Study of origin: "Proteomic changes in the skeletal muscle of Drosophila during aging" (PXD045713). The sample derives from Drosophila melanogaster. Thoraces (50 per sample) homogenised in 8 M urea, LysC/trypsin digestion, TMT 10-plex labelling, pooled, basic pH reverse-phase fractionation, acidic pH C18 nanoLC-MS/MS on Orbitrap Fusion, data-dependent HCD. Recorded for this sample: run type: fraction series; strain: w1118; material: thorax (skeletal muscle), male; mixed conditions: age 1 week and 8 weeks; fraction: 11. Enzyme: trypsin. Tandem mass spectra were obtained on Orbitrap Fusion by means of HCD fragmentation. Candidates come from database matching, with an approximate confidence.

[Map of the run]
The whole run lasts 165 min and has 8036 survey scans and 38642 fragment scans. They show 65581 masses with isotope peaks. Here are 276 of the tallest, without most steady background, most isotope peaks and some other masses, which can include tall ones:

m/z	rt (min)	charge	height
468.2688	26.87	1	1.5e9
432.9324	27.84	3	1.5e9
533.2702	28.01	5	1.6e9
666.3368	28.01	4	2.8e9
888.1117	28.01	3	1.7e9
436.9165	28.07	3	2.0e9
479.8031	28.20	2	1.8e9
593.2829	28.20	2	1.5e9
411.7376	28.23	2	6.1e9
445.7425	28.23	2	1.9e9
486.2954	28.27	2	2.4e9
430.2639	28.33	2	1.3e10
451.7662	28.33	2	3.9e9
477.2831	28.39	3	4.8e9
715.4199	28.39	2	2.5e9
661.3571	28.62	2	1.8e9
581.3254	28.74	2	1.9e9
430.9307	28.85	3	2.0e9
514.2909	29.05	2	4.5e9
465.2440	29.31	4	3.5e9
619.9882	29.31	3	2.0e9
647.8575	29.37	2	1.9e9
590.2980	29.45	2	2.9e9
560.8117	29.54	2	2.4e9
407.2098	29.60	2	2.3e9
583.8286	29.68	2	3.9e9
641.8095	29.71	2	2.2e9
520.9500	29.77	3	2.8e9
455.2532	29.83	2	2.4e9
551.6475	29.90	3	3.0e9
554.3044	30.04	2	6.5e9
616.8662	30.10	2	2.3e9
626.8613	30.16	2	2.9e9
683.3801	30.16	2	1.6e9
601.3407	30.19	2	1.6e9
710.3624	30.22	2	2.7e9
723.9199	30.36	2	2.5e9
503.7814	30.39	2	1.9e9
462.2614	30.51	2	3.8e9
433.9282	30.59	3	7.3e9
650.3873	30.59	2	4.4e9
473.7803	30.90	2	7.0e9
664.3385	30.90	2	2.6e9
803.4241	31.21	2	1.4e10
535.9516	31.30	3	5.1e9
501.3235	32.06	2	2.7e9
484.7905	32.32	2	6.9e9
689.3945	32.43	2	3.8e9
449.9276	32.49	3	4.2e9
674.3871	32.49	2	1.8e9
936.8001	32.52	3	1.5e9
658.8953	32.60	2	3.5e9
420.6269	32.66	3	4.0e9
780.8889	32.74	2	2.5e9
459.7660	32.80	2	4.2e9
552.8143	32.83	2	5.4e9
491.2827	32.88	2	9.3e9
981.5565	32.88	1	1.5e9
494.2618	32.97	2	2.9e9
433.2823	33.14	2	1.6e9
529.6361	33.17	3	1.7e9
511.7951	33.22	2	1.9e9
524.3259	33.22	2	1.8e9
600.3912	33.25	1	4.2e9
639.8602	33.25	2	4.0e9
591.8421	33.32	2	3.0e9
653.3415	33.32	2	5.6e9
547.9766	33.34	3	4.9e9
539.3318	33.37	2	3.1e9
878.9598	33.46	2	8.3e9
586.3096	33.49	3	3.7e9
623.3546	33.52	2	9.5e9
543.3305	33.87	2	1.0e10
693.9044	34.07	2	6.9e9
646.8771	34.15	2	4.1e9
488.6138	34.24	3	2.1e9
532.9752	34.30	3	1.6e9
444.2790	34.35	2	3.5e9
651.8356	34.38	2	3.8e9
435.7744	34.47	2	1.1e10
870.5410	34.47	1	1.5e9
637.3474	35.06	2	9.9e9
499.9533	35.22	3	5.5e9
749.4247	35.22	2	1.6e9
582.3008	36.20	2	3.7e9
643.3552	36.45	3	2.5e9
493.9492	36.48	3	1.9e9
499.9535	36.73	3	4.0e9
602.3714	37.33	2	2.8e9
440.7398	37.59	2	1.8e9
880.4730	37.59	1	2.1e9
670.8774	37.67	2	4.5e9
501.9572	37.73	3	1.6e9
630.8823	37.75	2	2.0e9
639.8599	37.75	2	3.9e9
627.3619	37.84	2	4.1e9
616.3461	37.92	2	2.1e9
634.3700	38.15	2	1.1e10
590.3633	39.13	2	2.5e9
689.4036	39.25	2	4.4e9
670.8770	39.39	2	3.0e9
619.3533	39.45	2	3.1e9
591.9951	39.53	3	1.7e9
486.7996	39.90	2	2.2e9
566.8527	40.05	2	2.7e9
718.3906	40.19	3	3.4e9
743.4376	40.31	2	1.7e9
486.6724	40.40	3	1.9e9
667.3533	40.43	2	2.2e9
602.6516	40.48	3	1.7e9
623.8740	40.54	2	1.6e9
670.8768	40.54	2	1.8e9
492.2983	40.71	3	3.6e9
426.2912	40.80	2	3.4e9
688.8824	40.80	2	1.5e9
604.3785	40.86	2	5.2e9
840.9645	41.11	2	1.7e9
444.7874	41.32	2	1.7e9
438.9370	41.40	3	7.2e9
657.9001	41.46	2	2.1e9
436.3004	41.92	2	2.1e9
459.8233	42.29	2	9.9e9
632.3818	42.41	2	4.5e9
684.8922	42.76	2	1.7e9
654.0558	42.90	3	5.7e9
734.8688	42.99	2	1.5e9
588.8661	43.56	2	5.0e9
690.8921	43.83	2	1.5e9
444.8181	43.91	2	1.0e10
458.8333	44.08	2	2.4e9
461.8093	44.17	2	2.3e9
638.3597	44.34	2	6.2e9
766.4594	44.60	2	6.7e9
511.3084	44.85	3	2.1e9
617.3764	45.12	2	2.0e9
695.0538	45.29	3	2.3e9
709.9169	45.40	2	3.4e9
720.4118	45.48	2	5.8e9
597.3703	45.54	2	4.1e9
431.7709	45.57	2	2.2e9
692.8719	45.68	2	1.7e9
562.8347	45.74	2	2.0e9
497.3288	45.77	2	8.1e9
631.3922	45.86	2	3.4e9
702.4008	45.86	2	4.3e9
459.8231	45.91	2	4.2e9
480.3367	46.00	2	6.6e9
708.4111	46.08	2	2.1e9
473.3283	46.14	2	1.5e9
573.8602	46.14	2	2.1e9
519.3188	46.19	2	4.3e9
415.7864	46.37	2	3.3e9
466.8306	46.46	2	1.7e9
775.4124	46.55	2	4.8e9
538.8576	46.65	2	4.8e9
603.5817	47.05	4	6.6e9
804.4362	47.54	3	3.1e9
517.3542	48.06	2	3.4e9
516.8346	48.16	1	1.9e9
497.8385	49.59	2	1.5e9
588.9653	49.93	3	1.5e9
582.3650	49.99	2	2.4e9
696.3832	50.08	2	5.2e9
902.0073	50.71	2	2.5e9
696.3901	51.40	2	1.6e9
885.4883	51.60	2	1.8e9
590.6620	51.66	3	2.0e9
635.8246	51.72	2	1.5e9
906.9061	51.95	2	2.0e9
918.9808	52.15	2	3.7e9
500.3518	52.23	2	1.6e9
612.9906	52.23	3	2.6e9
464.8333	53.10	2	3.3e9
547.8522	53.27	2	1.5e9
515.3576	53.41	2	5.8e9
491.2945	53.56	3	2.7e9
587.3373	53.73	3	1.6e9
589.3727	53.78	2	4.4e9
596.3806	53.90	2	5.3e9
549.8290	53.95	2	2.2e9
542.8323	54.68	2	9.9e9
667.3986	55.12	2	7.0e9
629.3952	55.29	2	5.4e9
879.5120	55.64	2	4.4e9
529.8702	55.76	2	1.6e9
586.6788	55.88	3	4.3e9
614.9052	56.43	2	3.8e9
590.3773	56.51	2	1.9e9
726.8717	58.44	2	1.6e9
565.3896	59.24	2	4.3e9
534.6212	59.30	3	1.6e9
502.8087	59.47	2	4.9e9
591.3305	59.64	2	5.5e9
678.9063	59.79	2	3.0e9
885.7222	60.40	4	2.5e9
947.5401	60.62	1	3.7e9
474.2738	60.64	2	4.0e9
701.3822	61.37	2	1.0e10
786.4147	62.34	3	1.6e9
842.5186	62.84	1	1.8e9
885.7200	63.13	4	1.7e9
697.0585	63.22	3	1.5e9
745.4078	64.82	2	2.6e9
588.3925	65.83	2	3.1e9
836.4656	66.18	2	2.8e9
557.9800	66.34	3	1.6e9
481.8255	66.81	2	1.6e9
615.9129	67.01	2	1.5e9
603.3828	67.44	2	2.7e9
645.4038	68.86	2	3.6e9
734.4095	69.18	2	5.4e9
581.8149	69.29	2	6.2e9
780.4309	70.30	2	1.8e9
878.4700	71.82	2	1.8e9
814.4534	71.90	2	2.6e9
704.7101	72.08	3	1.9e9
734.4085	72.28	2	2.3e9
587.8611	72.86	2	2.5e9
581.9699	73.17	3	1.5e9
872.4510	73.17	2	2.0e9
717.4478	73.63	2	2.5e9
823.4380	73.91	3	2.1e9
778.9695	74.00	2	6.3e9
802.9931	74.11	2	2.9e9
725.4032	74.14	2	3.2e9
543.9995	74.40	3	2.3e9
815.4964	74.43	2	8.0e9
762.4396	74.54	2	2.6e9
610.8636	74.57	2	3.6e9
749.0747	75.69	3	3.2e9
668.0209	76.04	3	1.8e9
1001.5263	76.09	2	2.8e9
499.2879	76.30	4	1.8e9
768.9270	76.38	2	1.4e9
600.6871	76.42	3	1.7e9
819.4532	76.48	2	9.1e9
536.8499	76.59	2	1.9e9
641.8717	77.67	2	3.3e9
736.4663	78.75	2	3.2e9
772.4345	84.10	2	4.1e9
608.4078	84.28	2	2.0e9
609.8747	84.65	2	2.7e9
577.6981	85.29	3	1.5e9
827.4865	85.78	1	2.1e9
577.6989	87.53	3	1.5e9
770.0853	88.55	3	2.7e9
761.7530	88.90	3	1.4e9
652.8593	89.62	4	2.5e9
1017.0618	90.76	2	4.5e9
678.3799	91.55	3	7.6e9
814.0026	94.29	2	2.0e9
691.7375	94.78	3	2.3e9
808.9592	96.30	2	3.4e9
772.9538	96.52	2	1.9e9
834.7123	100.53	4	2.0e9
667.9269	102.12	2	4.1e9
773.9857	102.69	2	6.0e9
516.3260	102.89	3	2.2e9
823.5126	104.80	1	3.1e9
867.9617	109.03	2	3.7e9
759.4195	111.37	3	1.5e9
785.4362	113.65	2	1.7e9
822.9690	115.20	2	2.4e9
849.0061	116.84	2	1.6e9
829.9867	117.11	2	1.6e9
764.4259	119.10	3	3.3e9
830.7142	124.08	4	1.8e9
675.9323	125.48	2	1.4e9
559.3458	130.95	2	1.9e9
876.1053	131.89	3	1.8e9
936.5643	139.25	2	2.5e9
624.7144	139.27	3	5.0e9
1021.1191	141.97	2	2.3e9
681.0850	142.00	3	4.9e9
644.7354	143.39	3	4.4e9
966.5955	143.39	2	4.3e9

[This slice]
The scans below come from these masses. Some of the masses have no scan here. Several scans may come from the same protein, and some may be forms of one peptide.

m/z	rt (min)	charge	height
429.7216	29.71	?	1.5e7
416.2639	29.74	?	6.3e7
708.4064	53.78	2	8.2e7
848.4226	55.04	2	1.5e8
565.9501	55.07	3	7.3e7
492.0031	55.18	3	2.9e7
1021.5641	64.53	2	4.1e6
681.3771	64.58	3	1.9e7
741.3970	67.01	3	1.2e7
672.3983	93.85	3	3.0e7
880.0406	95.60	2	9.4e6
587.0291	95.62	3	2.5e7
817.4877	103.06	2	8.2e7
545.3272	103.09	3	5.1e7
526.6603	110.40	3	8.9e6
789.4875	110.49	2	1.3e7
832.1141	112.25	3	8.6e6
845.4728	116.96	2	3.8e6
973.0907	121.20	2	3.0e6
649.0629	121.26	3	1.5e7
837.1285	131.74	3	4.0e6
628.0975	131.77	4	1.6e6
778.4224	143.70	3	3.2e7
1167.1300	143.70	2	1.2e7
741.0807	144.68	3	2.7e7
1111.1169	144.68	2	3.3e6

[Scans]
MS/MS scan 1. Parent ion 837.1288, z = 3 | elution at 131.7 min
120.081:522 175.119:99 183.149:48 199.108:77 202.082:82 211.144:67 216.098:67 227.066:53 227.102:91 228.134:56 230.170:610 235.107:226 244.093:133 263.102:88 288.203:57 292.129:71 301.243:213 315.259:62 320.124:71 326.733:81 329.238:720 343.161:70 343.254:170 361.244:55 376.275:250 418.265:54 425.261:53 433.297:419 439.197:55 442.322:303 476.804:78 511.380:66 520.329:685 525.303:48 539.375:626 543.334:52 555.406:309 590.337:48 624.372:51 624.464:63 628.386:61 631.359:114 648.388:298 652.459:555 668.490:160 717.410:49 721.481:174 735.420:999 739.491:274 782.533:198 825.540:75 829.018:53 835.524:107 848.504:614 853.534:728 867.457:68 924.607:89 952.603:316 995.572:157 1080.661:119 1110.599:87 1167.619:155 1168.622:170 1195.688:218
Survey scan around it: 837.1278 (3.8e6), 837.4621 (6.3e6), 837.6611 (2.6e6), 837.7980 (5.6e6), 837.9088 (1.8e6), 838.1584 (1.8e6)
Possible sequences:
#1 (+229.16)-VPLLSNVQDFGDFLSQSGK(+229.16): 99%
Source protein: RH39096p (CtsK2, A1ZAU4)
Peak assignments:
376.275	y1 +K(+229.16)
433.297	y2 +G
520.329	y3 +S
648.388	y4 +Q
735.420	y5 +S
848.504	y6 +L
995.572	y7 +F
1110.599	y8 +D
1167.619	y9 +G
329.238	b1 +(+229.16)-V
539.375	b3 +PL
652.459	b4 +L
739.491	b5 +S
853.534	b6 +N
952.603	b7 +V
1080.661	b8 +Q
1195.688	b9 +D
631.359	y4-NH3
717.410	y5-H2O
721.481	b5-H2O
835.524	b6-H2O
301.243	a1
511.380	a3
624.464	a4
825.540	a6
924.607	a7
183.149	int(PL-CO)
202.082	int(SN)
211.144	int(PL)
216.098	int(SQ)
228.134	int(VQ)
235.107	int(DF-CO)
244.093	int(QD)
263.102	int(DF)
320.124	int(DFG)
343.161	int(VQD)
525.303	int(PLLSN)
624.372	int(PLLSNV)
120.081	Imm-F
230.170	intact tag
1168.622	y9 isotope

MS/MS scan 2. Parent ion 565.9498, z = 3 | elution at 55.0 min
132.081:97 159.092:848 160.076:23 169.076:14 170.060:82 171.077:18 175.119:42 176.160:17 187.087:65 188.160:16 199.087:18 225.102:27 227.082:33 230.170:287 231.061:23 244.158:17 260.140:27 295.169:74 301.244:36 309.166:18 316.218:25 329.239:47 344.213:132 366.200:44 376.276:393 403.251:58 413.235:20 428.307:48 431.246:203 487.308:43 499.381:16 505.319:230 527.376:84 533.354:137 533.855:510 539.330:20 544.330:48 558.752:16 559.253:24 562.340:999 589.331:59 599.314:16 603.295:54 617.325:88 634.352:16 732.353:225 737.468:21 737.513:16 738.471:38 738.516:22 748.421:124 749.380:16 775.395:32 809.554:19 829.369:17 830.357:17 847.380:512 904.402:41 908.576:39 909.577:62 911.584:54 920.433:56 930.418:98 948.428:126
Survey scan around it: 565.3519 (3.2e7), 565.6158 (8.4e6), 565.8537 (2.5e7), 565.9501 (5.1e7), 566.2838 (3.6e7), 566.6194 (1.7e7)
Possible sequences:
#1 (+229.16)-NSWDDTWGEK(+229.16): 99%
Source protein: RH39096p (CtsK2, A1ZAU4)
Peak assignments:
376.276	y1 +K(+229.16)
505.319	y2 +E
562.340	y3 +G
748.421	y4 +W
344.213	b1 +(+229.16)-N
431.246	b2 +S
617.325	b3 +W
732.353	b4 +D
847.380	b5 +D
948.428	b6 +T
487.308	y2-H2O
244.158	y2-H2O++
544.330	y3-H2O
366.200	y4-NH3++
413.235	b2-H2O
599.314	b3-H2O
829.369	b5-H2O
830.357	b5-NH3
930.418	b6-H2O
316.218	a1
403.251	a2
589.331	a3
920.433	a6
231.061	int(DD)
159.092	Imm-W
230.170	intact tag

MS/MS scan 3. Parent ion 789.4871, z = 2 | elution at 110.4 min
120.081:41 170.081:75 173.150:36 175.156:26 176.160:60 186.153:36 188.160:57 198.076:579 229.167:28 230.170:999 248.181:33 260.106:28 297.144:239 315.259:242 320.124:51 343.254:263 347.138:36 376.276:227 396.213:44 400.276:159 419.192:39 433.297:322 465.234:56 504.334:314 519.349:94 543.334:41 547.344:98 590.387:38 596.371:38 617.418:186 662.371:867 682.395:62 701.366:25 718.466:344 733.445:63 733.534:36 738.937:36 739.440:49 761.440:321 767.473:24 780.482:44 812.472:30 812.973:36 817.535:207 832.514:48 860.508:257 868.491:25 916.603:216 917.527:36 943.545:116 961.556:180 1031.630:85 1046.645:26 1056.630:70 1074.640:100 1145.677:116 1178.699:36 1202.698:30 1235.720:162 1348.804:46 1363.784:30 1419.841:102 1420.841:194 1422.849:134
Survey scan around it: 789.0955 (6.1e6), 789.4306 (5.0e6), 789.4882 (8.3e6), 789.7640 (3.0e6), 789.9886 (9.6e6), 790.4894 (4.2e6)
Possible sequences:
#1 (+229.16)-IGFDVVTLAGK(+229.16): 99%
Source protein: IP06402p (Dmel\CG10581, Q9VP84)
Peak assignments:
376.276	y1 +K(+229.16)
433.297	y2 +G
504.334	y3 +A
617.418	y4 +L
718.466	y5 +T
817.535	y6 +V
916.603	y7 +V
1031.630	y8 +D
1178.699	y9 +F
1235.720	y10 +G
343.254	b1 +(+229.16)-I
400.276	b2 +G
547.344	b3 +F
662.371	b4 +D
761.440	b5 +V
860.508	b6 +V
961.556	b7 +T
1074.640	b8 +L
1145.677	b9 +A
1202.698	b10 +G
943.545	b7-H2O
1056.630	b8-H2O
315.259	a1
519.349	a3
733.445	a5
832.514	a6
1046.645	a8
780.482	precursor-H2O++
320.124	int(GFD)
419.192	int(GFDV)
120.081	Imm-F
230.170	intact tag

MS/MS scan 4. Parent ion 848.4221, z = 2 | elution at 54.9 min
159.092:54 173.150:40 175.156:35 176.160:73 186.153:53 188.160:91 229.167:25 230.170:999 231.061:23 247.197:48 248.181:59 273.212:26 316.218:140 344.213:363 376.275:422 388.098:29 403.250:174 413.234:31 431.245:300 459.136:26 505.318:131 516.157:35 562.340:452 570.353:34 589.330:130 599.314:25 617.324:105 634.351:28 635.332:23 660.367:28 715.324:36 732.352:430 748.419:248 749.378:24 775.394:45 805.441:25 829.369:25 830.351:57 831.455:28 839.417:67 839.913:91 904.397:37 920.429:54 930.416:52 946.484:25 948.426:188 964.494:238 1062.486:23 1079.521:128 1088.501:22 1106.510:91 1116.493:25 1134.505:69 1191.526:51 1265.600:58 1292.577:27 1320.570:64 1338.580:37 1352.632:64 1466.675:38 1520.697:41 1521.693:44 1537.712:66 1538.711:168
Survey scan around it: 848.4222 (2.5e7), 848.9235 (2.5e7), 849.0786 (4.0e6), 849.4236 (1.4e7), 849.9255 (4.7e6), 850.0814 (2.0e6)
Same neutral mass as scan 2, at another charge and at about the same time. Recurring here: that scan's b2, b3, b4, b6, y1, y2, y3 and y4.
Possible sequences:
#1 (+229.16)-NSWDDTWGEK(+229.16): 99%
Source protein: RH39096p (CtsK2, A1ZAU4)
Peak assignments:
376.275	y1 +K(+229.16)
505.318	y2 +E
562.340	y3 +G
748.419	y4 +W
964.494	y6 +DT
1079.521	y7 +D
1265.600	y8 +W
1352.632	y9 +S
344.213	b1 +(+229.16)-N
431.245	b2 +S
617.324	b3 +W
732.352	b4 +D
948.426	b6 +DT
1134.505	b7 +W
1191.526	b8 +G
1320.570	b9 +E
831.455	y5-H2O
946.484	y6-H2O
1062.486	y7-NH3
413.234	b2-H2O
599.314	b3-H2O
715.324	b4-NH3
829.369	b5-H2O
830.351	b5-NH3
930.416	b6-H2O
1116.493	b7-H2O
316.218	a1
403.250	a2
589.330	a3
920.429	a6
1106.510	a7
1292.577	a9
839.417	precursor-H2O++
839.913	precursor-NH3++
231.061	int(DD)
159.092	Imm-W
230.170	intact tag

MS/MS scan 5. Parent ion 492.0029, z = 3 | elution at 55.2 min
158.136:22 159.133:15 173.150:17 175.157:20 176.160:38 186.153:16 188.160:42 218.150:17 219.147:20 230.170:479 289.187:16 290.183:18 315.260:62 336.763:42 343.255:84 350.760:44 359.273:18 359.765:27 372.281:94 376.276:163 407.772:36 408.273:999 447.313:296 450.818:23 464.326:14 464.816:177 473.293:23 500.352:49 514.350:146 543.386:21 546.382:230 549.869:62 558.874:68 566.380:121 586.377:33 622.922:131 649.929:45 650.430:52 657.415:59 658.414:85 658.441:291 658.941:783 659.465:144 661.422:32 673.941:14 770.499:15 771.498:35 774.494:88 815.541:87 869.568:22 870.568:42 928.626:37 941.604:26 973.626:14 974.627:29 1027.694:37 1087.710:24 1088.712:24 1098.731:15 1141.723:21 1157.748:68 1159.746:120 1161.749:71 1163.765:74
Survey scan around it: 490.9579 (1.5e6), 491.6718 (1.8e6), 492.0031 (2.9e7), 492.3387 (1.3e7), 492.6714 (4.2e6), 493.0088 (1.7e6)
Possible sequences:
#1 (+229.16)-LK(+229.16)DIVAK(+229.16): 99%
Source protein: ATP synthase subunit alpha, mitochondrial (blw, P35381)
Peak assignments:
376.276	y1 +K(+229.16)
447.313	y2 +A
546.382	y3 +V
659.465	y4 +I
774.494	y5 +D
566.380	y6++ +K(+229.16)
343.255	b1 +(+229.16)-L
350.760	b2++ +K(+229.16)
815.541	b3 +D
408.273	b3++
928.626	b4 +I
464.816	b4++
1027.694	b5 +V
514.350	b5++
1098.731	b6 +A
549.869	b6++
315.260	a1
473.293	int(K(+229.16)D)
586.377	int(K(+229.16)DI)
230.170	intact tag

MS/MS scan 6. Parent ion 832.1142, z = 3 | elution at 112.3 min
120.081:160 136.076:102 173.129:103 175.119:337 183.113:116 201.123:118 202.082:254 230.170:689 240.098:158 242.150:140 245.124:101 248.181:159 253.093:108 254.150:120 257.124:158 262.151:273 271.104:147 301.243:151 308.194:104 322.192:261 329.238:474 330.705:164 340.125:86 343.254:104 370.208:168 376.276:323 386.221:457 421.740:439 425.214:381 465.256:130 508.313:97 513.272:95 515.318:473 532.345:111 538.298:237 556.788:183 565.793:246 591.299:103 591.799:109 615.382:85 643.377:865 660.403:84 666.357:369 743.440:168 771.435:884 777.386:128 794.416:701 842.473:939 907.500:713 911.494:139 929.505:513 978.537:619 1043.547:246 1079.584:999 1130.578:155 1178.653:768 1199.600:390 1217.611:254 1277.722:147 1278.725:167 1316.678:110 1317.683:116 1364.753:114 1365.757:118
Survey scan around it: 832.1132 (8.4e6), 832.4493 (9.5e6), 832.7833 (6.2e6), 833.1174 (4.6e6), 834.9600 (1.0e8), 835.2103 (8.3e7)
Possible sequences:
#1 (+229.16)-VWQQASNSSVVTAIQQIYSR: 99%
Source protein: SD08189p (Dmel\CG5646, Q9VB24)
Peak assignments:
175.119	y1 +R
262.151	y2 +S
425.214	y3 +Y
538.298	y4 +I
666.357	y5 +Q
794.416	y6 +Q
907.500	y7 +I
978.537	y8 +A
1079.584	y9 +T
1178.653	y10 +V
1277.722	y11 +V
1364.753	y12 +S
329.238	b1 +(+229.16)-V
515.318	b2 +W
643.377	b3 +Q
771.435	b4 +Q
842.473	b5 +A
929.505	b6 +S
1043.547	b7 +N
1130.578	b8 +S
1217.611	b9 +S
1316.678	b10 +V
245.124	y2-NH3
777.386	y6-NH3
911.494	b6-H2O
1199.600	b9-H2O
301.243	a1
615.382	a3
743.440	a4
173.129	int(VT-CO)
183.113	int(VT-H2O)
201.123	int(VT)
202.082	int(SN)
242.150	int(IQ)
257.124	int(QQ)
370.208	int(IQQ)
136.076	Imm-Y
230.170	intact tag
1278.725	y11 isotope
1317.683	b10 isotope
1365.757	y12 isotope

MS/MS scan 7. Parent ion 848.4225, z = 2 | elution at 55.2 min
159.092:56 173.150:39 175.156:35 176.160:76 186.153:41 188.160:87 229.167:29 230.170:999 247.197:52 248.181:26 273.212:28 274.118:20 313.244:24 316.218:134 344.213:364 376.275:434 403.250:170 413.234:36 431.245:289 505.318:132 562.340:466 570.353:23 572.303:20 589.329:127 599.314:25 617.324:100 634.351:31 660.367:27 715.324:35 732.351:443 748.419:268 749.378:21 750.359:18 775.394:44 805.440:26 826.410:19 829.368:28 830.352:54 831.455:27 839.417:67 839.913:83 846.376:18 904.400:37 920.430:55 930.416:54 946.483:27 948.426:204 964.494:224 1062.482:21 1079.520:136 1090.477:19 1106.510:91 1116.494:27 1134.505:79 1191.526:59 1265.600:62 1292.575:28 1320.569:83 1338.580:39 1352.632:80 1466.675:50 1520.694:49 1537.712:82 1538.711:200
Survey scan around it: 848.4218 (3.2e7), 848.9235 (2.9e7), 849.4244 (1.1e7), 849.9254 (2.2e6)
The same precursor as scan 4 and at about the same time. Shared peaks include that scan's y1, y2, y3, y4, y6, y7, y8 and y9.
Possible sequences:
#1 (+229.16)-NSWDDTWGEK(+229.16): 99%
Source protein: RH39096p (CtsK2, A1ZAU4)
Peak assignments:
376.275	y1 +K(+229.16)
505.318	y2 +E
562.340	y3 +G
748.419	y4 +W
964.494	y6 +DT
1079.520	y7 +D
1265.600	y8 +W
1352.632	y9 +S
344.213	b1 +(+229.16)-N
431.245	b2 +S
617.324	b3 +W
732.351	b4 +D
948.426	b6 +DT
1134.505	b7 +W
1191.526	b8 +G
1320.569	b9 +E
831.455	y5-H2O
946.483	y6-H2O
413.234	b2-H2O
599.314	b3-H2O
715.324	b4-NH3
829.368	b5-H2O
830.352	b5-NH3
930.416	b6-H2O
1116.494	b7-H2O
316.218	a1
403.250	a2
589.329	a3
920.430	a6
1106.510	a7
1292.575	a9
839.417	precursor-H2O++
839.913	precursor-NH3++
274.118	int(SW)
159.092	Imm-W
230.170	intact tag

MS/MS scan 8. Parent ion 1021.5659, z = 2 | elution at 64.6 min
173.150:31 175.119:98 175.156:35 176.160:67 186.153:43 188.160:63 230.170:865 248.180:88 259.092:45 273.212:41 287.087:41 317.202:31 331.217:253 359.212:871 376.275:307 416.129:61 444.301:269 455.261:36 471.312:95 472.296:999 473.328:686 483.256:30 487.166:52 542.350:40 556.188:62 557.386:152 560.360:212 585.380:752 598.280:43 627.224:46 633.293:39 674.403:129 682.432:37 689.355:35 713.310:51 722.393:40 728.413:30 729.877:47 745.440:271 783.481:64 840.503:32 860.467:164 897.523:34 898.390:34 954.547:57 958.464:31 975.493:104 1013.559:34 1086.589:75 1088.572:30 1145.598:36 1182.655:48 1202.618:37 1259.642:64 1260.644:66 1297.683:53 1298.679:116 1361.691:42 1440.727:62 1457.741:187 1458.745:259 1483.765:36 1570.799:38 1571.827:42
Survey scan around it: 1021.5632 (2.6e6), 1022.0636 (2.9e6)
Possible sequences:
#1 (+229.16)-EILPTGGGIDDANSPK(+229.16): 99%
Source protein: FI19420p1 (Dmel\CG1737, Q9VZ00)
Peak assignments:
376.275	y1 +K(+229.16)
473.328	y2 +P
560.360	y3 +S
674.403	y4 +N
745.440	y5 +A
860.467	y6 +D
975.493	y7 +D
1088.572	y8 +I
1145.598	y9 +G
1202.618	y10 +G
1259.642	y11 +G
1457.741	y13 +PT
359.212	b1 +(+229.16)-E
472.296	b2 +I
585.380	b3 +L
682.432	b4 +P
783.481	b5 +T
840.503	b6 +G
897.523	b7 +G
954.547	b8 +G
1182.655	b10 +ID
1297.683	b11 +D
542.350	y3-H2O
728.413	y5-NH3
958.464	y7-NH3
1440.727	y13-NH3
331.217	a1
444.301	a2
557.386	a3
483.256	int(PTGGGI)
230.170	intact tag
1260.644	y11 isotope
1458.745	y13 isotope

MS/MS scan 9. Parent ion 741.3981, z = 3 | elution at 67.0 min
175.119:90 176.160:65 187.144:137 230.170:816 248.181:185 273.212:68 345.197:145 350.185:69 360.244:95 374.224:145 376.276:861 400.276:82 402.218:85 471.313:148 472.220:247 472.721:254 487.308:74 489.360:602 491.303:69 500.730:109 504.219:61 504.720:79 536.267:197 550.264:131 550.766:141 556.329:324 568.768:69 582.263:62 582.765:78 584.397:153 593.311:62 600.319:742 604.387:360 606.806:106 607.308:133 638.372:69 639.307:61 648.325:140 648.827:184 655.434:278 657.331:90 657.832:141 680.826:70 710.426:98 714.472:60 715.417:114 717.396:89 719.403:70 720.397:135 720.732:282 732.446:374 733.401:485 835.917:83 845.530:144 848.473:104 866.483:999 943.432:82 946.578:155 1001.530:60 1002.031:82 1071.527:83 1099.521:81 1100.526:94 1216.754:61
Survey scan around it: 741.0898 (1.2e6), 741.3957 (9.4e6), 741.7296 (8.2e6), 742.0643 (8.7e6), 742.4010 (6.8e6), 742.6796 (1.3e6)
Possible sequences:
#1 (+229.16)-M(+15.99)DRDEDGVITIQDLK(+229.16): 99%
Source protein: GH08978p (Dmel\CG10126, Q86PF4)
Peak assignments:
376.276	y1 +K(+229.16)
489.360	y2 +L
604.387	y3 +D
732.446	y4 +Q
845.530	y5 +I
946.578	y6 +T
504.219	b6++
582.263	b8++ +GV
715.417	y4-NH3
943.432	b6-CH4SO
1099.521	b8-CH4SO
230.170	intact tag
582.765	b8++ isotope
1100.526	b8-CH4SO isotope

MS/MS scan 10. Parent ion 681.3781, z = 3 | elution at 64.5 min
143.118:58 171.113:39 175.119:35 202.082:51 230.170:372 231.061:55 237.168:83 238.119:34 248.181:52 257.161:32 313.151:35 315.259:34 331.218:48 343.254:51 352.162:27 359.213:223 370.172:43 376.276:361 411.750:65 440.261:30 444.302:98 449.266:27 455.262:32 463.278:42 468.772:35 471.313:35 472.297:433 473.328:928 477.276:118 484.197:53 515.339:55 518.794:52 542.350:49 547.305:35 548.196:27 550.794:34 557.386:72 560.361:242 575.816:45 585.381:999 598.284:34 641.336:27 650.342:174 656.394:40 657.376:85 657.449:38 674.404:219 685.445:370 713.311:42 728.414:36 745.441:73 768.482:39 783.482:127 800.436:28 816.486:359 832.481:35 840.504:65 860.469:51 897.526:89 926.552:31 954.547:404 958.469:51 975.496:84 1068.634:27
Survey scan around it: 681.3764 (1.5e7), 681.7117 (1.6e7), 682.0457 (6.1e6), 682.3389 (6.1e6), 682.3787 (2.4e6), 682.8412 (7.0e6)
The same neutral mass as scan 8, at another charge and at about the same time. Shared peaks include that scan's b8, y1, y2, y3, y4, y5, y6 and y7.
Possible sequences:
#1 (+229.16)-EILPTGGGIDDANSPK(+229.16): 99%
Source protein: FI19420p1 (Dmel\CG1737, Q9VZ00)
Peak assignments:
376.276	y1 +K(+229.16)
473.328	y2 +P
237.168	y2++
560.361	y3 +S
674.404	y4 +N
745.441	y5 +A
860.469	y6 +D
975.496	y7 +D
359.213	b1 +(+229.16)-E
472.297	b2 +I
585.381	b3 +L
783.482	b5 +PT
840.504	b6 +G
897.526	b7 +G
954.547	b8 +G
542.350	y3-H2O
656.394	y4-H2O
657.376	y4-NH3
728.414	y5-NH3
958.469	y7-NH3
331.218	a1
444.302	a2
557.386	a3
926.552	a8
143.118	int(GI-CO)
171.113	int(GI)
202.082	int(NS)
231.061	int(DD)
313.151	int(PTGG)
370.172	int(ANSP)
230.170	intact tag

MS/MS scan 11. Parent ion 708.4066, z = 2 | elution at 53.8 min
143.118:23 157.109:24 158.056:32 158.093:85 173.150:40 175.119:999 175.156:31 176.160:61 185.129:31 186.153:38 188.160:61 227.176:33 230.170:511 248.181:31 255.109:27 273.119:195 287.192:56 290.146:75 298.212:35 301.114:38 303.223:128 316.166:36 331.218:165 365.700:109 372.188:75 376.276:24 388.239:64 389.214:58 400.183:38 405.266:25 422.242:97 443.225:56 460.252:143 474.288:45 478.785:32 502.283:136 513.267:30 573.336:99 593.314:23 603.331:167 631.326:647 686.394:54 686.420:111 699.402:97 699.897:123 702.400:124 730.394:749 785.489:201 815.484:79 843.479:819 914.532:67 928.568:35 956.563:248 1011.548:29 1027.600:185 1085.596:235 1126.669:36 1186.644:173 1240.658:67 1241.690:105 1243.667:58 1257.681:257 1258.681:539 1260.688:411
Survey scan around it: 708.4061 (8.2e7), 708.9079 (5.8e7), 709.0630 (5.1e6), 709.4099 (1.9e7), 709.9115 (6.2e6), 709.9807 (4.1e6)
Possible sequences:
#1 (+229.16)-TGNEVLIAVDR: 99%
Source protein: Translation initiation factor eIF2B subunit epsilon (EG:86E4.1, O46090)
Peak assignments:
175.119	y1 +R
290.146	y2 +D
389.214	y3 +V
460.252	y4 +A
573.336	y5 +I
686.420	y6 +L
785.489	y7 +V
914.532	y8 +E
1085.596	y10 +GN
331.218	b1 +(+229.16)-T
388.239	b2 +G
502.283	b3 +N
631.326	b4 +E
730.394	b5 +V
843.479	b6 +L
956.563	b7 +I
1027.600	b8 +A
1126.669	b9 +V
1241.690	b10 +D
157.109	y1-H2O
158.093	y1-NH3
273.119	y2-NH3
372.188	y3-NH3
443.225	y4-NH3
1011.548	y9-NH3
303.223	a1
474.288	a3
603.331	a4
702.400	a5
815.484	a6
928.568	a7
699.402	precursor-H2O++
699.897	precursor-NH3++
185.129	int(IA)
227.176	int(LI)
298.212	int(LIA)
301.114	int(GNE)
400.183	int(GNEV)
230.170	intact tag

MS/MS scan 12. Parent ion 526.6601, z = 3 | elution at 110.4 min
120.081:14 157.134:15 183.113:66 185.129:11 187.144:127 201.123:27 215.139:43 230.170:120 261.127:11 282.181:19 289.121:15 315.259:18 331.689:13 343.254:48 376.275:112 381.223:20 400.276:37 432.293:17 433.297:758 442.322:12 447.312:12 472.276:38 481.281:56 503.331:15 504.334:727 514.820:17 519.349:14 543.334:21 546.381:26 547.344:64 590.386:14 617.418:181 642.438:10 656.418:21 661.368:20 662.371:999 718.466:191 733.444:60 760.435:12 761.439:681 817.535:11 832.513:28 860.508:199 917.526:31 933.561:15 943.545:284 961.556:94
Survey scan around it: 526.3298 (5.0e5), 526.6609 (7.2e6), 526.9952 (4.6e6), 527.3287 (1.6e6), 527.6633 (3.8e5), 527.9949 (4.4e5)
The same neutral mass as scan 3, in a different charge state and at about the same time. Recurring here: that scan's b6, b7, y1, y2, y3, y4, y5 and y6.
Possible sequences:
#1 (+229.16)-IGFDVVTLAGK(+229.16): 99%
Source protein: IP06402p (Dmel\CG10581, Q9VP84)
Peak assignments:
376.275	y1 +K(+229.16)
433.297	y2 +G
504.334	y3 +A
617.418	y4 +L
718.466	y5 +T
817.535	y6 +V
343.254	b1 +(+229.16)-I
400.276	b2 +G
547.344	b3 +F
662.371	b4 +D
761.439	b5 +V
860.508	b6 +V
961.556	b7 +T
943.545	b7-H2O
315.259	a1
519.349	a3
733.444	a5
832.513	a6
933.561	a7
157.134	int(LA-CO)
183.113	int(VT-H2O)
185.129	int(LA)
187.144	int(TL-CO)
201.123	int(VT)
215.139	int(TL)
120.081	Imm-F
230.170	intact tag

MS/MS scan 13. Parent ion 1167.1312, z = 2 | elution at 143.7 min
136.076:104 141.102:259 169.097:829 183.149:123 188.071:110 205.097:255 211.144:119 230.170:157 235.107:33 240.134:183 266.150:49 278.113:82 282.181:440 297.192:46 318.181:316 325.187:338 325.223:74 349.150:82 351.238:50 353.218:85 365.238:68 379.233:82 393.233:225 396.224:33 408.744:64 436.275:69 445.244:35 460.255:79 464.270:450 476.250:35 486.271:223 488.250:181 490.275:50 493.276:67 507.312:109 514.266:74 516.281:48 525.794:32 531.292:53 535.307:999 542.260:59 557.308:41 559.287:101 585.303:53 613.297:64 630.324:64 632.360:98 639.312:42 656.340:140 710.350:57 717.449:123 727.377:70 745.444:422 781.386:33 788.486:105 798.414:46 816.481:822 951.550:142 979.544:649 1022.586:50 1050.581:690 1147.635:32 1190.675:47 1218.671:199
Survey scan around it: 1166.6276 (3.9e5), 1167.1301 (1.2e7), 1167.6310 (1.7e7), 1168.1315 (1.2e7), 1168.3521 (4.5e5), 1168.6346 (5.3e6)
Possible sequences:
#1 (+229.16)-YAAPLAYAPAPLNYAAPALW: 99%
Source protein: Uncharacterized protein (Dmel\CG14095, Q9VVZ4)
Peak assignments:
205.097	y1 +W
318.181	y2 +L
486.271	y4 +PA
557.308	y5 +A
393.233	b1 +(+229.16)-Y
464.270	b2 +A
535.307	b3 +A
632.360	b4 +P
745.444	b5 +L
816.481	b6 +A
979.544	b7 +Y
1050.581	b8 +A
1147.635	b9 +P
1218.671	b10 +A
365.238	a1
436.275	a2
507.312	a3
717.449	a5
788.486	a6
951.550	a7
1022.586	a8
1190.675	a10
141.102	int(AP-CO)
169.097	int(AP)
183.149	int(PL-CO)
211.144	int(PL)
235.107	int(AY)
240.134	int(AAP)
266.150	int(PAP)
278.113	int(NY)
282.181	int(APL)
325.187	int(PLN)
349.150	int(NYA)
353.218	int(AAPL)
379.233	int(PAPL)
396.224	int(APLN)
445.244	int(PLAY)
488.250	int(PLNY)
493.276	int(PAPLN)
516.281	int(PLAYA)
559.287	int(PLNYA)
630.324	int(PLNYAA)
656.340	int(PAPLNY)
136.076	Imm-Y
230.170	intact tag

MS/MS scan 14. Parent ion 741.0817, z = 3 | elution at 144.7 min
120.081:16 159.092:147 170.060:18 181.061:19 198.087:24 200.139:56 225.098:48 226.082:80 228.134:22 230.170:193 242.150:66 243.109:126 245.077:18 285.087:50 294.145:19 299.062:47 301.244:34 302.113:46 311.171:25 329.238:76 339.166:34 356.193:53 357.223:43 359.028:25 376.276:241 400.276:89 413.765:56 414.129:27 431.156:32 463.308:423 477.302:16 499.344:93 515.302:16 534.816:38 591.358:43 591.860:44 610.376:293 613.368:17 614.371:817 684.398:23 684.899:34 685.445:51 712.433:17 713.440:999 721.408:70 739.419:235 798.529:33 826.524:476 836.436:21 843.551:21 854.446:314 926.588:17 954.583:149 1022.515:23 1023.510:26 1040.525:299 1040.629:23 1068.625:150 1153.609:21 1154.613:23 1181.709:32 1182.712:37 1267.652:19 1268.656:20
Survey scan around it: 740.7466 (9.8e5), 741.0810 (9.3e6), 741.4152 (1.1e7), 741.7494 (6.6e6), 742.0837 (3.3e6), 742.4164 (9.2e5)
Possible sequences:
#1 (+229.16)-VAVDVIQNIWDEFSK(+229.16): 99%
Source protein: GEO10302p1 (anon-WO0140519.87, Q9VB29)
Peak assignments:
376.276	y1 +K(+229.16)
463.308	y2 +S
610.376	y3 +F
739.419	y4 +E
854.446	y5 +D
1040.525	y6 +W
1153.609	y7 +I
1267.652	y8 +N
329.238	b1 +(+229.16)-V
400.276	b2 +A
499.344	b3 +V
614.371	b4 +D
713.440	b5 +V
826.524	b6 +I
954.583	b7 +Q
1068.625	b8 +N
1181.709	b9 +I
721.408	y4-H2O
836.436	y5-H2O
1022.515	y6-H2O
301.244	a1
685.445	a5
798.529	a6
926.588	a7
1040.629	a8
200.139	int(NI-CO)
228.134	int(NI)
242.150	int(IQ)
243.109	int(QN)
245.077	int(DE)
302.113	int(WD)
356.193	int(IQN)
431.156	int(WDE)
120.081	Imm-F
159.092	Imm-W
230.170	intact tag
1023.510	y6-H2O isotope
1154.613	y7 isotope
1182.712	b9 isotope
1268.656	y8 isotope

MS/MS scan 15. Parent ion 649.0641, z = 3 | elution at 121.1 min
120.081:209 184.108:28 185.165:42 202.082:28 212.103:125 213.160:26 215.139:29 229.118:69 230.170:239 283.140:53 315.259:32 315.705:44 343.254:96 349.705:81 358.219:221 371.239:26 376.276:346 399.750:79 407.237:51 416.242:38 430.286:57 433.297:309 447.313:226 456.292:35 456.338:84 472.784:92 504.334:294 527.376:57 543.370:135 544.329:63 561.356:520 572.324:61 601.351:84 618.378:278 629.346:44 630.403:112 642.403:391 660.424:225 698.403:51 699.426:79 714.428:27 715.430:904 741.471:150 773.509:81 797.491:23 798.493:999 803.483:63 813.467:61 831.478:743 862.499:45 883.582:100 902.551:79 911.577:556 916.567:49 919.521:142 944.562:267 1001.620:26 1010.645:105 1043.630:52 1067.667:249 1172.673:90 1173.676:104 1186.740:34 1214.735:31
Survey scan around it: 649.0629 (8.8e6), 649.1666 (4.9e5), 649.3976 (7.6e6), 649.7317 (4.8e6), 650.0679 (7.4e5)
Possible sequences:
#1 (+229.16)-LSISSNIVELVNAK(+229.16): 99%
Source protein: FI19420p1 (Dmel\CG1737, Q9VZ00)
Peak assignments:
376.276	y1 +K(+229.16)
447.313	y2 +A
561.356	y3 +N
660.424	y4 +V
773.509	y5 +L
902.551	y6 +E
1001.620	y7 +V
343.254	b1 +(+229.16)-L
430.286	b2 +S
543.370	b3 +I
630.403	b4 +S
831.478	b6 +SN
944.562	b7 +I
1043.630	b8 +V
1172.673	b9 +E
544.329	y3-NH3
699.426	b5-H2O
813.467	b6-H2O
315.259	a1
803.483	a6
916.567	a7
230.170	intact tag
1173.676	b9 isotope

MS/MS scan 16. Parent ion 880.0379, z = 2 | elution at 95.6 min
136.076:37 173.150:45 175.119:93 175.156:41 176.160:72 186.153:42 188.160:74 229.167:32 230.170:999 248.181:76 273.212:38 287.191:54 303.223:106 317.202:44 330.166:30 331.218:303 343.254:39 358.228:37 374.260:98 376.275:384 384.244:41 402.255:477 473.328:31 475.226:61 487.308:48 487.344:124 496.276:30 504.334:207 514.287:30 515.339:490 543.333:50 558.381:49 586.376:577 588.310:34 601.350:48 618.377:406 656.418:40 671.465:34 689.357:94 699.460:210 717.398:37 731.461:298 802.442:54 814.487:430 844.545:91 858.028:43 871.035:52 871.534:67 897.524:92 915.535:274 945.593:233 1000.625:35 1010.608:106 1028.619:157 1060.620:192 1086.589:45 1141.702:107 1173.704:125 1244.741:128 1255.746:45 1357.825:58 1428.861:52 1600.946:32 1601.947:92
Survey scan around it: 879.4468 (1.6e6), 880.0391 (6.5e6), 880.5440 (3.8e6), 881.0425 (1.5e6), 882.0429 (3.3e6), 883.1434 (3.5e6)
Possible sequences:
#1 (+229.16)-TALAIDTIINQK(+229.16): 99%
Source protein: ATP synthase subunit alpha, mitochondrial (blw, P35381)
Peak assignments:
376.275	y1 +K(+229.16)
504.334	y2 +Q
618.377	y3 +N
731.461	y4 +I
844.545	y5 +I
945.593	y6 +T
1060.620	y7 +D
1173.704	y8 +I
1244.741	y9 +A
1357.825	y10 +L
1428.861	y11 +A
331.218	b1 +(+229.16)-T
402.255	b2 +A
515.339	b3 +L
586.376	b4 +A
699.460	b5 +I
814.487	b6 +D
915.535	b7 +T
1028.619	b8 +I
1141.702	b9 +I
1255.746	b10 +N
487.308	y2-NH3
601.350	y3-NH3
384.244	b2-H2O
897.524	b7-H2O
1010.608	b8-H2O
303.223	a1
374.260	a2
487.344	a3
558.381	a4
671.465	a5
1000.625	a8
871.035	precursor-H2O++
871.534	precursor-NH3++
330.166	int(IDT)
230.170	intact tag

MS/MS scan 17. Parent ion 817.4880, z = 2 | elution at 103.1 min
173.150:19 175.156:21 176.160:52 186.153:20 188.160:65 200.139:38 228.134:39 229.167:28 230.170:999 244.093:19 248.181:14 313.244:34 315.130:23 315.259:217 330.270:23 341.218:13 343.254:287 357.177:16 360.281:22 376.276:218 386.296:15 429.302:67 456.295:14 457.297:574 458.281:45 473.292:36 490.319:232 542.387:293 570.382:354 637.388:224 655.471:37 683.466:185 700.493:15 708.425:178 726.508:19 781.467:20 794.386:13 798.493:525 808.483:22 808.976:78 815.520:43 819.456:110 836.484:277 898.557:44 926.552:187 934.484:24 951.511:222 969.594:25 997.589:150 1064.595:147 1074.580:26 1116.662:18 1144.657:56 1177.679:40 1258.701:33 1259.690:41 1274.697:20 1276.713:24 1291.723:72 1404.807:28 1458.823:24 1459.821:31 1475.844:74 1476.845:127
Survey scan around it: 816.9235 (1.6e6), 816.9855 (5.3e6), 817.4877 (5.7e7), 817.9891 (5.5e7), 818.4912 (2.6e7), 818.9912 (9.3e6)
Possible sequences:
#1 (+229.16)-LNIIDQAFNK(+229.16): 99%
Source protein: GH08978p (Dmel\CG10126, Q86PF4)
Peak assignments:
376.276	y1 +K(+229.16)
490.319	y2 +N
637.388	y3 +F
708.425	y4 +A
836.484	y5 +Q
951.511	y6 +D
1064.595	y7 +I
1177.679	y8 +I
1291.723	y9 +N
343.254	b1 +(+229.16)-L
457.297	b2 +N
570.382	b3 +I
683.466	b4 +I
798.493	b5 +D
926.552	b6 +Q
997.589	b7 +A
1144.657	b8 +F
1258.701	b9 +N
473.292	y2-NH3
819.456	y5-NH3
934.484	y6-NH3
1274.697	y9-NH3
781.467	b5-NH3
315.259	a1
429.302	a2
542.387	a3
655.471	a4
898.557	a6
969.594	a7
1116.662	a8
808.483	precursor-H2O++
808.976	precursor-NH3++
200.139	int(NI-CO)
228.134	int(NI)
244.093	int(DQ)
315.130	int(DQA)
341.218	int(NII)
357.177	int(IDQ)
230.170	intact tag

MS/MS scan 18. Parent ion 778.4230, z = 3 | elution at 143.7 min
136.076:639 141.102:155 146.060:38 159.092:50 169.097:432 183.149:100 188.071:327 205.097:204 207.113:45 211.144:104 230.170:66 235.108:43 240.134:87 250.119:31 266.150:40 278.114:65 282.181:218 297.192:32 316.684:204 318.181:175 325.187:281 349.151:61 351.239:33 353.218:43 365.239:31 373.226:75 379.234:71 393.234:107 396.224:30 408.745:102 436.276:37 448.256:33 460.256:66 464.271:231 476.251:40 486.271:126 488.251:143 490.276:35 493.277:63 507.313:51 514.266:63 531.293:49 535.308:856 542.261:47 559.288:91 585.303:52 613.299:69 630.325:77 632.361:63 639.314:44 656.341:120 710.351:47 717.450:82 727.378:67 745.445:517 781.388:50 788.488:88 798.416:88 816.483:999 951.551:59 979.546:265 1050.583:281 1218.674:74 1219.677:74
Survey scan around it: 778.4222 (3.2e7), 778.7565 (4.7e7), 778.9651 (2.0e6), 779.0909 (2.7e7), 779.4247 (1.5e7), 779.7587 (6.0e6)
The same neutral mass as scan 13, in a different charge state and at about the same time. The peaks in common include scan 13's b5, b6, b7, b8, b10, y1, y2 and y4.
Possible sequences:
#1 (+229.16)-YAAPLAYAPAPLNYAAPALW: 99%
Source protein: Uncharacterized protein (Dmel\CG14095, Q9VVZ4)
Peak assignments:
205.097	y1 +W
318.181	y2 +L
486.271	y4 +PA
393.234	b1 +(+229.16)-Y
464.271	b2 +A
535.308	b3 +A
632.361	b4 +P
745.445	b5 +L
816.483	b6 +A
979.546	b7 +Y
1050.583	b8 +A
1218.674	b10 +PA
365.239	a1
436.276	a2
507.313	a3
717.450	a5
788.488	a6
951.551	a7
141.102	int(AP-CO)
169.097	int(AP)
183.149	int(PL-CO)
207.113	int(AY-CO)
211.144	int(PL)
235.108	int(AY)
240.134	int(AAP)
250.119	int(NY-CO)
266.150	int(PAP)
278.114	int(NY)
282.181	int(APL)
325.187	int(PLN)
349.151	int(NYA)
353.218	int(AAPL)
379.234	int(PAPL)
396.224	int(APLN)
488.251	int(PLNY)
493.277	int(PAPLN)
559.288	int(PLNYA)
630.325	int(PLNYAA)
656.341	int(PAPLNY)
136.076	Imm-Y
159.092	Imm-W
230.170	intact tag
1219.677	b10 isotope

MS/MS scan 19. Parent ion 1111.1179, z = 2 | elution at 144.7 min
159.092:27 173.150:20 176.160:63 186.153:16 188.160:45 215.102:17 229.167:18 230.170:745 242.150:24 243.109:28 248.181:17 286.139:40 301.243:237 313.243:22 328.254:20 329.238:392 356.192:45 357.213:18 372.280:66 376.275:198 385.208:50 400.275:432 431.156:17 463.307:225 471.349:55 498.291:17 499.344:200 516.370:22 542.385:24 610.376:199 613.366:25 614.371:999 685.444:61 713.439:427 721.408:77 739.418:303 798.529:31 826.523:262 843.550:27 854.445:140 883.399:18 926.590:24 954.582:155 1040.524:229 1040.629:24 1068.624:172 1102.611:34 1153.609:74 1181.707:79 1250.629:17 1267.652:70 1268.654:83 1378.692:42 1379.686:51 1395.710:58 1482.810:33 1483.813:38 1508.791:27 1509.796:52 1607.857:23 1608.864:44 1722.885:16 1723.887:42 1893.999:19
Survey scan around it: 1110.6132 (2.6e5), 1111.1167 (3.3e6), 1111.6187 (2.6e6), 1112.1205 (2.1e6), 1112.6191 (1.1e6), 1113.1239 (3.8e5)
The same neutral mass as scan 14, at another charge and at about the same time. Recurring here: scan 14's y1, y2, y3, y4, y5, y6, y7 and y8.
Possible sequences:
#1 (+229.16)-VAVDVIQNIWDEFSK(+229.16): 99%
Source protein: GEO10302p1 (anon-WO0140519.87, Q9VB29)
Peak assignments:
376.275	y1 +K(+229.16)
463.307	y2 +S
610.376	y3 +F
739.418	y4 +E
854.445	y5 +D
1040.524	y6 +W
1153.609	y7 +I
1267.652	y8 +N
1395.710	y9 +Q
1508.791	y10 +I
1607.857	y11 +V
1722.885	y12 +D
329.238	b1 +(+229.16)-V
400.275	b2 +A
499.344	b3 +V
614.371	b4 +D
713.439	b5 +V
826.523	b6 +I
954.582	b7 +Q
1068.624	b8 +N
1181.707	b9 +I
1482.810	b11 +WD
721.408	y4-H2O
1250.629	y8-NH3
1378.692	y9-NH3
301.243	a1
372.280	a2
471.349	a3
685.444	a5
798.529	a6
926.590	a7
1040.629	a8
1102.611	precursor-NH3++
215.102	int(VD)
242.150	int(IQ)
243.109	int(QN)
286.139	int(AVD)
356.192	int(IQN)
385.208	int(AVDV)
431.156	int(WDE)
159.092	Imm-W
230.170	intact tag
1268.654	y8 isotope
1379.686	y9-NH3 isotope
1483.813	b11 isotope

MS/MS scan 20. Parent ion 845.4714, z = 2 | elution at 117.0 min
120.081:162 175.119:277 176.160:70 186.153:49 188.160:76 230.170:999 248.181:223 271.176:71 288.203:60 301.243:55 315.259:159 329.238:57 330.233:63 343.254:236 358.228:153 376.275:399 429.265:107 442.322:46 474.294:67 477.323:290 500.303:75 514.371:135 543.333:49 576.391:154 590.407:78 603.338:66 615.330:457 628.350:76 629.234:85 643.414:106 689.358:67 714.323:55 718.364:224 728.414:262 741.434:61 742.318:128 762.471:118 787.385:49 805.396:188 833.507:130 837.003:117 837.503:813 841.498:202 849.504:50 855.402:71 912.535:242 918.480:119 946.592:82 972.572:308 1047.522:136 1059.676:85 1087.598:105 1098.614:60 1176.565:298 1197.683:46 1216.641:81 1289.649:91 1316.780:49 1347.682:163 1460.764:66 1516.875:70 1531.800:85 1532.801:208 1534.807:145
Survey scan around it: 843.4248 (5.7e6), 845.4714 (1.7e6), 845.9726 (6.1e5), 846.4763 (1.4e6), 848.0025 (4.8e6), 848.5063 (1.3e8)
Possible sequences:
#1 (+229.16)-LMEDSIEEIIIR: 99%
Source protein: Putative tRNA pseudouridine synthase Pus10 (Pus10, Q9VPK7)
Peak assignments:
175.119	y1 +R
288.203	y2 +I
514.371	y4 +II
643.414	y5 +E
972.572	y8 +SIE
1087.598	y9 +D
1216.641	y10 +E
1347.682	y11 +M
343.254	b1 +(+229.16)-L
474.294	b2 +M
603.338	b3 +E
718.364	b4 +D
805.396	b5 +S
918.480	b6 +I
1047.522	b7 +E
1176.565	b8 +E
1289.649	b9 +I
271.176	y2-NH3
787.385	b5-H2O
315.259	a1
230.170	intact tag

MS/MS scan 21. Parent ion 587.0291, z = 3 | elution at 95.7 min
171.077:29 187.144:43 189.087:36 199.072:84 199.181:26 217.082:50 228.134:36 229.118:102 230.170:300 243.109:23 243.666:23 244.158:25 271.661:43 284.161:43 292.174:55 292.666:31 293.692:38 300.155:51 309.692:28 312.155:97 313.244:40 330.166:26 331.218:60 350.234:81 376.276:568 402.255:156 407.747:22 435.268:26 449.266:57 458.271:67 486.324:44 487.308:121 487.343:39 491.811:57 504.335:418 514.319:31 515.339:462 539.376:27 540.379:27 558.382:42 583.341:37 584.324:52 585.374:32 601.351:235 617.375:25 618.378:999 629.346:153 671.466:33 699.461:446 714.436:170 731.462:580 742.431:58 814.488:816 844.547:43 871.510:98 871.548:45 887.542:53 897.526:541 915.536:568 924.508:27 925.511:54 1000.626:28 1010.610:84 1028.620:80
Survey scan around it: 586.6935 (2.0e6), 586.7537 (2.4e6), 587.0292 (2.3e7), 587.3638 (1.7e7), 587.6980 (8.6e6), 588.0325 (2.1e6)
Same neutral mass as scan 16, at another charge and at about the same time. Recurring here: scan 16's b6, b7, b8, y1, y2, y3, y4 and y5.
Possible sequences:
#1 (+229.16)-TALAIDTIINQK(+229.16): 99%
Source protein: ATP synthase subunit alpha, mitochondrial (blw, P35381)
Peak assignments:
376.276	y1 +K(+229.16)
504.335	y2 +Q
618.378	y3 +N
309.692	y3++
731.462	y4 +I
844.547	y5 +I
331.218	b1 +(+229.16)-T
402.255	b2 +A
515.339	b3 +L
699.461	b5 +AI
814.488	b6 +D
915.536	b7 +T
1028.620	b8 +I
486.324	y2-H2O
487.308	y2-NH3
244.158	y2-NH3++
601.351	y3-NH3
714.436	y4-NH3
897.526	b7-H2O
1010.610	b8-H2O
487.343	a3
671.466	a5
887.542	a7
1000.626	a8
189.087	int(DT-CO)
199.072	int(DT-H2O)
217.082	int(DT)
228.134	int(IN)
229.118	int(ID)
243.109	int(NQ)
300.155	int(AID)
312.155	int(IDT-H2O)
330.166	int(IDT)
230.170	intact tag

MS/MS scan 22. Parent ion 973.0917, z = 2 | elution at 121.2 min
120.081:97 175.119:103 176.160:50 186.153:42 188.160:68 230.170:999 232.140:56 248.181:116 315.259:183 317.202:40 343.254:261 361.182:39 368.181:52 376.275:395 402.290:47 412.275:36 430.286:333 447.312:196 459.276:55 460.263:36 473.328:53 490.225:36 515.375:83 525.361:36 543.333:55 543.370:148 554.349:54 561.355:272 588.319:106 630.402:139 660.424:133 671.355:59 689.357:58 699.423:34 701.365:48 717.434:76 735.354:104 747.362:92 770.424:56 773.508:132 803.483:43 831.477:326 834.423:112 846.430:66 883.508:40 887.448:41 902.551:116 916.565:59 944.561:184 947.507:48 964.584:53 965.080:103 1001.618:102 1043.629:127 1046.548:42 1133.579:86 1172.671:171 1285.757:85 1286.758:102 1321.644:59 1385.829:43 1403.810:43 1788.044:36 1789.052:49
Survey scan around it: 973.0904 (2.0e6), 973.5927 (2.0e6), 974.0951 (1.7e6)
Same neutral mass as scan 15, at another charge and at about the same time. The peaks in common include that scan's b9, y1, y2, y3, y4, y5, y6 and y7.
Possible sequences:
#1 (+229.16)-LSISSNIVELVNAK(+229.16): 99%
Source protein: FI19420p1 (Dmel\CG1737, Q9VZ00)
Peak assignments:
376.275	y1 +K(+229.16)
447.312	y2 +A
561.355	y3 +N
660.424	y4 +V
773.508	y5 +L
902.551	y6 +E
1001.618	y7 +V
343.254	b1 +(+229.16)-L
430.286	b2 +S
543.370	b3 +I
630.402	b4 +S
717.434	b5 +S
831.477	b6 +N
944.561	b7 +I
1043.629	b8 +V
1172.671	b9 +E
1285.757	b10 +L
412.275	b2-H2O
525.361	b3-H2O
699.423	b5-H2O
315.259	a1
402.290	a2
515.375	a3
803.483	a6
916.565	a7
964.584	precursor-NH3++
230.170	intact tag
965.080	precursor-NH3++ isotope
1286.758	b10 isotope

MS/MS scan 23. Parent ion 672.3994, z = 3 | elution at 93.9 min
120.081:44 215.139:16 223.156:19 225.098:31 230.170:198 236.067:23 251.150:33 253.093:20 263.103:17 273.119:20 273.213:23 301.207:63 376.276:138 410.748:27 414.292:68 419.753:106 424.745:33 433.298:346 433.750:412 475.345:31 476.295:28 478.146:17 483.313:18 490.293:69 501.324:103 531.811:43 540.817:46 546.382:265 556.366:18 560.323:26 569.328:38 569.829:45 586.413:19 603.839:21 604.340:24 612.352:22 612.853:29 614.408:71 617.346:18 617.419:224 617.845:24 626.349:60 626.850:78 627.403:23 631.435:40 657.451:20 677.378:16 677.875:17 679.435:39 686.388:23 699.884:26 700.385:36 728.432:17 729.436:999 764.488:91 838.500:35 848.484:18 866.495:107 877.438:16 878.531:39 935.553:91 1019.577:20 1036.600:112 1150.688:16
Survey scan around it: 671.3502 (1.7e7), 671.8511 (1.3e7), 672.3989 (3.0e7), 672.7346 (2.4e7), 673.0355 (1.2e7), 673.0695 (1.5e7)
Possible sequences:
#1 (+229.16)-ALSLDHLTGNFALGK(+229.16): 90%
Source protein: Guanine deaminase (DhpD, Q9VMY9)
Peak assignments:
376.276	y1 +K(+229.16)
433.298	y2 +G
546.382	y3 +L
617.419	y4 +A
764.488	y5 +F
878.531	y6 +N
935.553	y7 +G
1036.600	y8 +T
301.207	b1 +(+229.16)-A
414.292	b2 +L
501.324	b3 +S
614.408	b4 +L
729.436	b5 +D
866.495	b6 +H
433.750	b6++
490.293	b7++ +L
540.817	b8++ +T
569.328	b9++ +G
626.349	b10++ +N
699.884	b11++ +F
1019.577	y8-NH3
483.313	b3-H2O
848.484	b6-H2O
424.745	b6-H2O++
531.811	b8-H2O++
560.323	b9-H2O++
617.346	b10-H2O++
273.213	a1
586.413	a4
838.500	a6
215.139	int(LT)
223.156	int(HL-CO)
225.098	int(DH-CO)
251.150	int(HL)
253.093	int(DH)
273.119	int(TGN)
120.081	Imm-F
230.170	intact tag
569.829	b9++ isotope
617.845	b10-H2O++ isotope
626.850	b10++ isotope
700.385	b11++ isotope

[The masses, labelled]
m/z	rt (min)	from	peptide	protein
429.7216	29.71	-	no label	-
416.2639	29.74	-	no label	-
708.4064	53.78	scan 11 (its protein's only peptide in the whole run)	(+229.16)-TGNEVLIAVDR	EG:86E4.1 (rests on one peptide)
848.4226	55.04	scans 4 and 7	(+229.16)-NSWDDTWGEK(+229.16)	CtsK2
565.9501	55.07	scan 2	(+229.16)-NSWDDTWGEK(+229.16)	CtsK2
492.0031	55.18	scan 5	(+229.16)-LK(+229.16)DIVAK(+229.16)	blw
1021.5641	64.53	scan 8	(+229.16)-EILPTGGGIDDANSPK(+229.16)	FI19420p1 (Q9VZ00)
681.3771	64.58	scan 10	(+229.16)-EILPTGGGIDDANSPK(+229.16)	FI19420p1 (Q9VZ00)
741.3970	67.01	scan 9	(+229.16)-M(+15.99)DRDEDGVITIQDLK(+229.16)	GH08978p (Q86PF4)
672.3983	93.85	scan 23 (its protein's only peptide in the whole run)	(+229.16)-ALSLDHLTGNFALGK(+229.16)	DhpD (rests on one peptide)
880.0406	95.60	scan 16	(+229.16)-TALAIDTIINQK(+229.16)	blw
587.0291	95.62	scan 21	(+229.16)-TALAIDTIINQK(+229.16)	blw
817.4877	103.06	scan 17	(+229.16)-LNIIDQAFNK(+229.16)	GH08978p (Q86PF4)
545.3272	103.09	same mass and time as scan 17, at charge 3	(+229.16)-LNIIDQAFNK(+229.16)	GH08978p (Q86PF4)
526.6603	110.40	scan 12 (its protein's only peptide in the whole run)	(+229.16)-IGFDVVTLAGK(+229.16)	IP06402p (Q9VP84) (rests on one peptide)
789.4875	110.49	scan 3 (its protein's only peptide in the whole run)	(+229.16)-IGFDVVTLAGK(+229.16)	IP06402p (Q9VP84) (rests on one peptide)
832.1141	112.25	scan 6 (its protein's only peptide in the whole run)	(+229.16)-VWQQASNSSVVTAIQQIYSR	SD08189p (Q9VB24) (rests on one peptide)
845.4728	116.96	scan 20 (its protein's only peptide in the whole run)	(+229.16)-LMEDSIEEIIIR	Pus10 (rests on one peptide)
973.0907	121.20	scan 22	(+229.16)-LSISSNIVELVNAK(+229.16)	FI19420p1 (Q9VZ00)
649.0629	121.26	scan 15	(+229.16)-LSISSNIVELVNAK(+229.16)	FI19420p1 (Q9VZ00)
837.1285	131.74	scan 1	(+229.16)-VPLLSNVQDFGDFLSQSGK(+229.16)	CtsK2
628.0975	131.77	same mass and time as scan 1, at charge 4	(+229.16)-VPLLSNVQDFGDFLSQSGK(+229.16)	CtsK2
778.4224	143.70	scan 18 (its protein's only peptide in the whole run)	(+229.16)-YAAPLAYAPAPLNYAAPALW	Uncharacterized protein (Q9VVZ4) (rests on one peptide)
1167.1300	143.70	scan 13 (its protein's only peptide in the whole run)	(+229.16)-YAAPLAYAPAPLNYAAPALW	Uncharacterized protein (Q9VVZ4) (rests on one peptide)
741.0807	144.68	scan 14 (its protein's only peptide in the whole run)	(+229.16)-VAVDVIQNIWDEFSK(+229.16)	GEO10302p1 (Q9VB29) (rests on one peptide)
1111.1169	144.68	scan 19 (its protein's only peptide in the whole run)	(+229.16)-VAVDVIQNIWDEFSK(+229.16)	GEO10302p1 (Q9VB29) (rests on one peptide)

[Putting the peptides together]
- Scans 1, 2, 4 and 7: 2 peptides of RH39096p (CtsK2, A1ZAU4). These scans cover residues 103-121 and 388-397 of its 420 residues.
- Scans 5, 16 and 21: 2 peptides of ATP synthase subunit alpha, mitochondrial (blw, P35381). These scans cover residues 218-229 and 539-545 of its 552 residues.
- Scans 8, 10, 15 and 22: 2 peptides of FI19420p1 (Dmel\CG1737, Q9VZ00). These scans cover residues 742-757 and 930-943 of its 943 residues.
- Scans 9 and 17: 2 peptides of GH08978p (Dmel\CG10126, Q86PF4). These scans cover residues 131-155 of its 227 residues.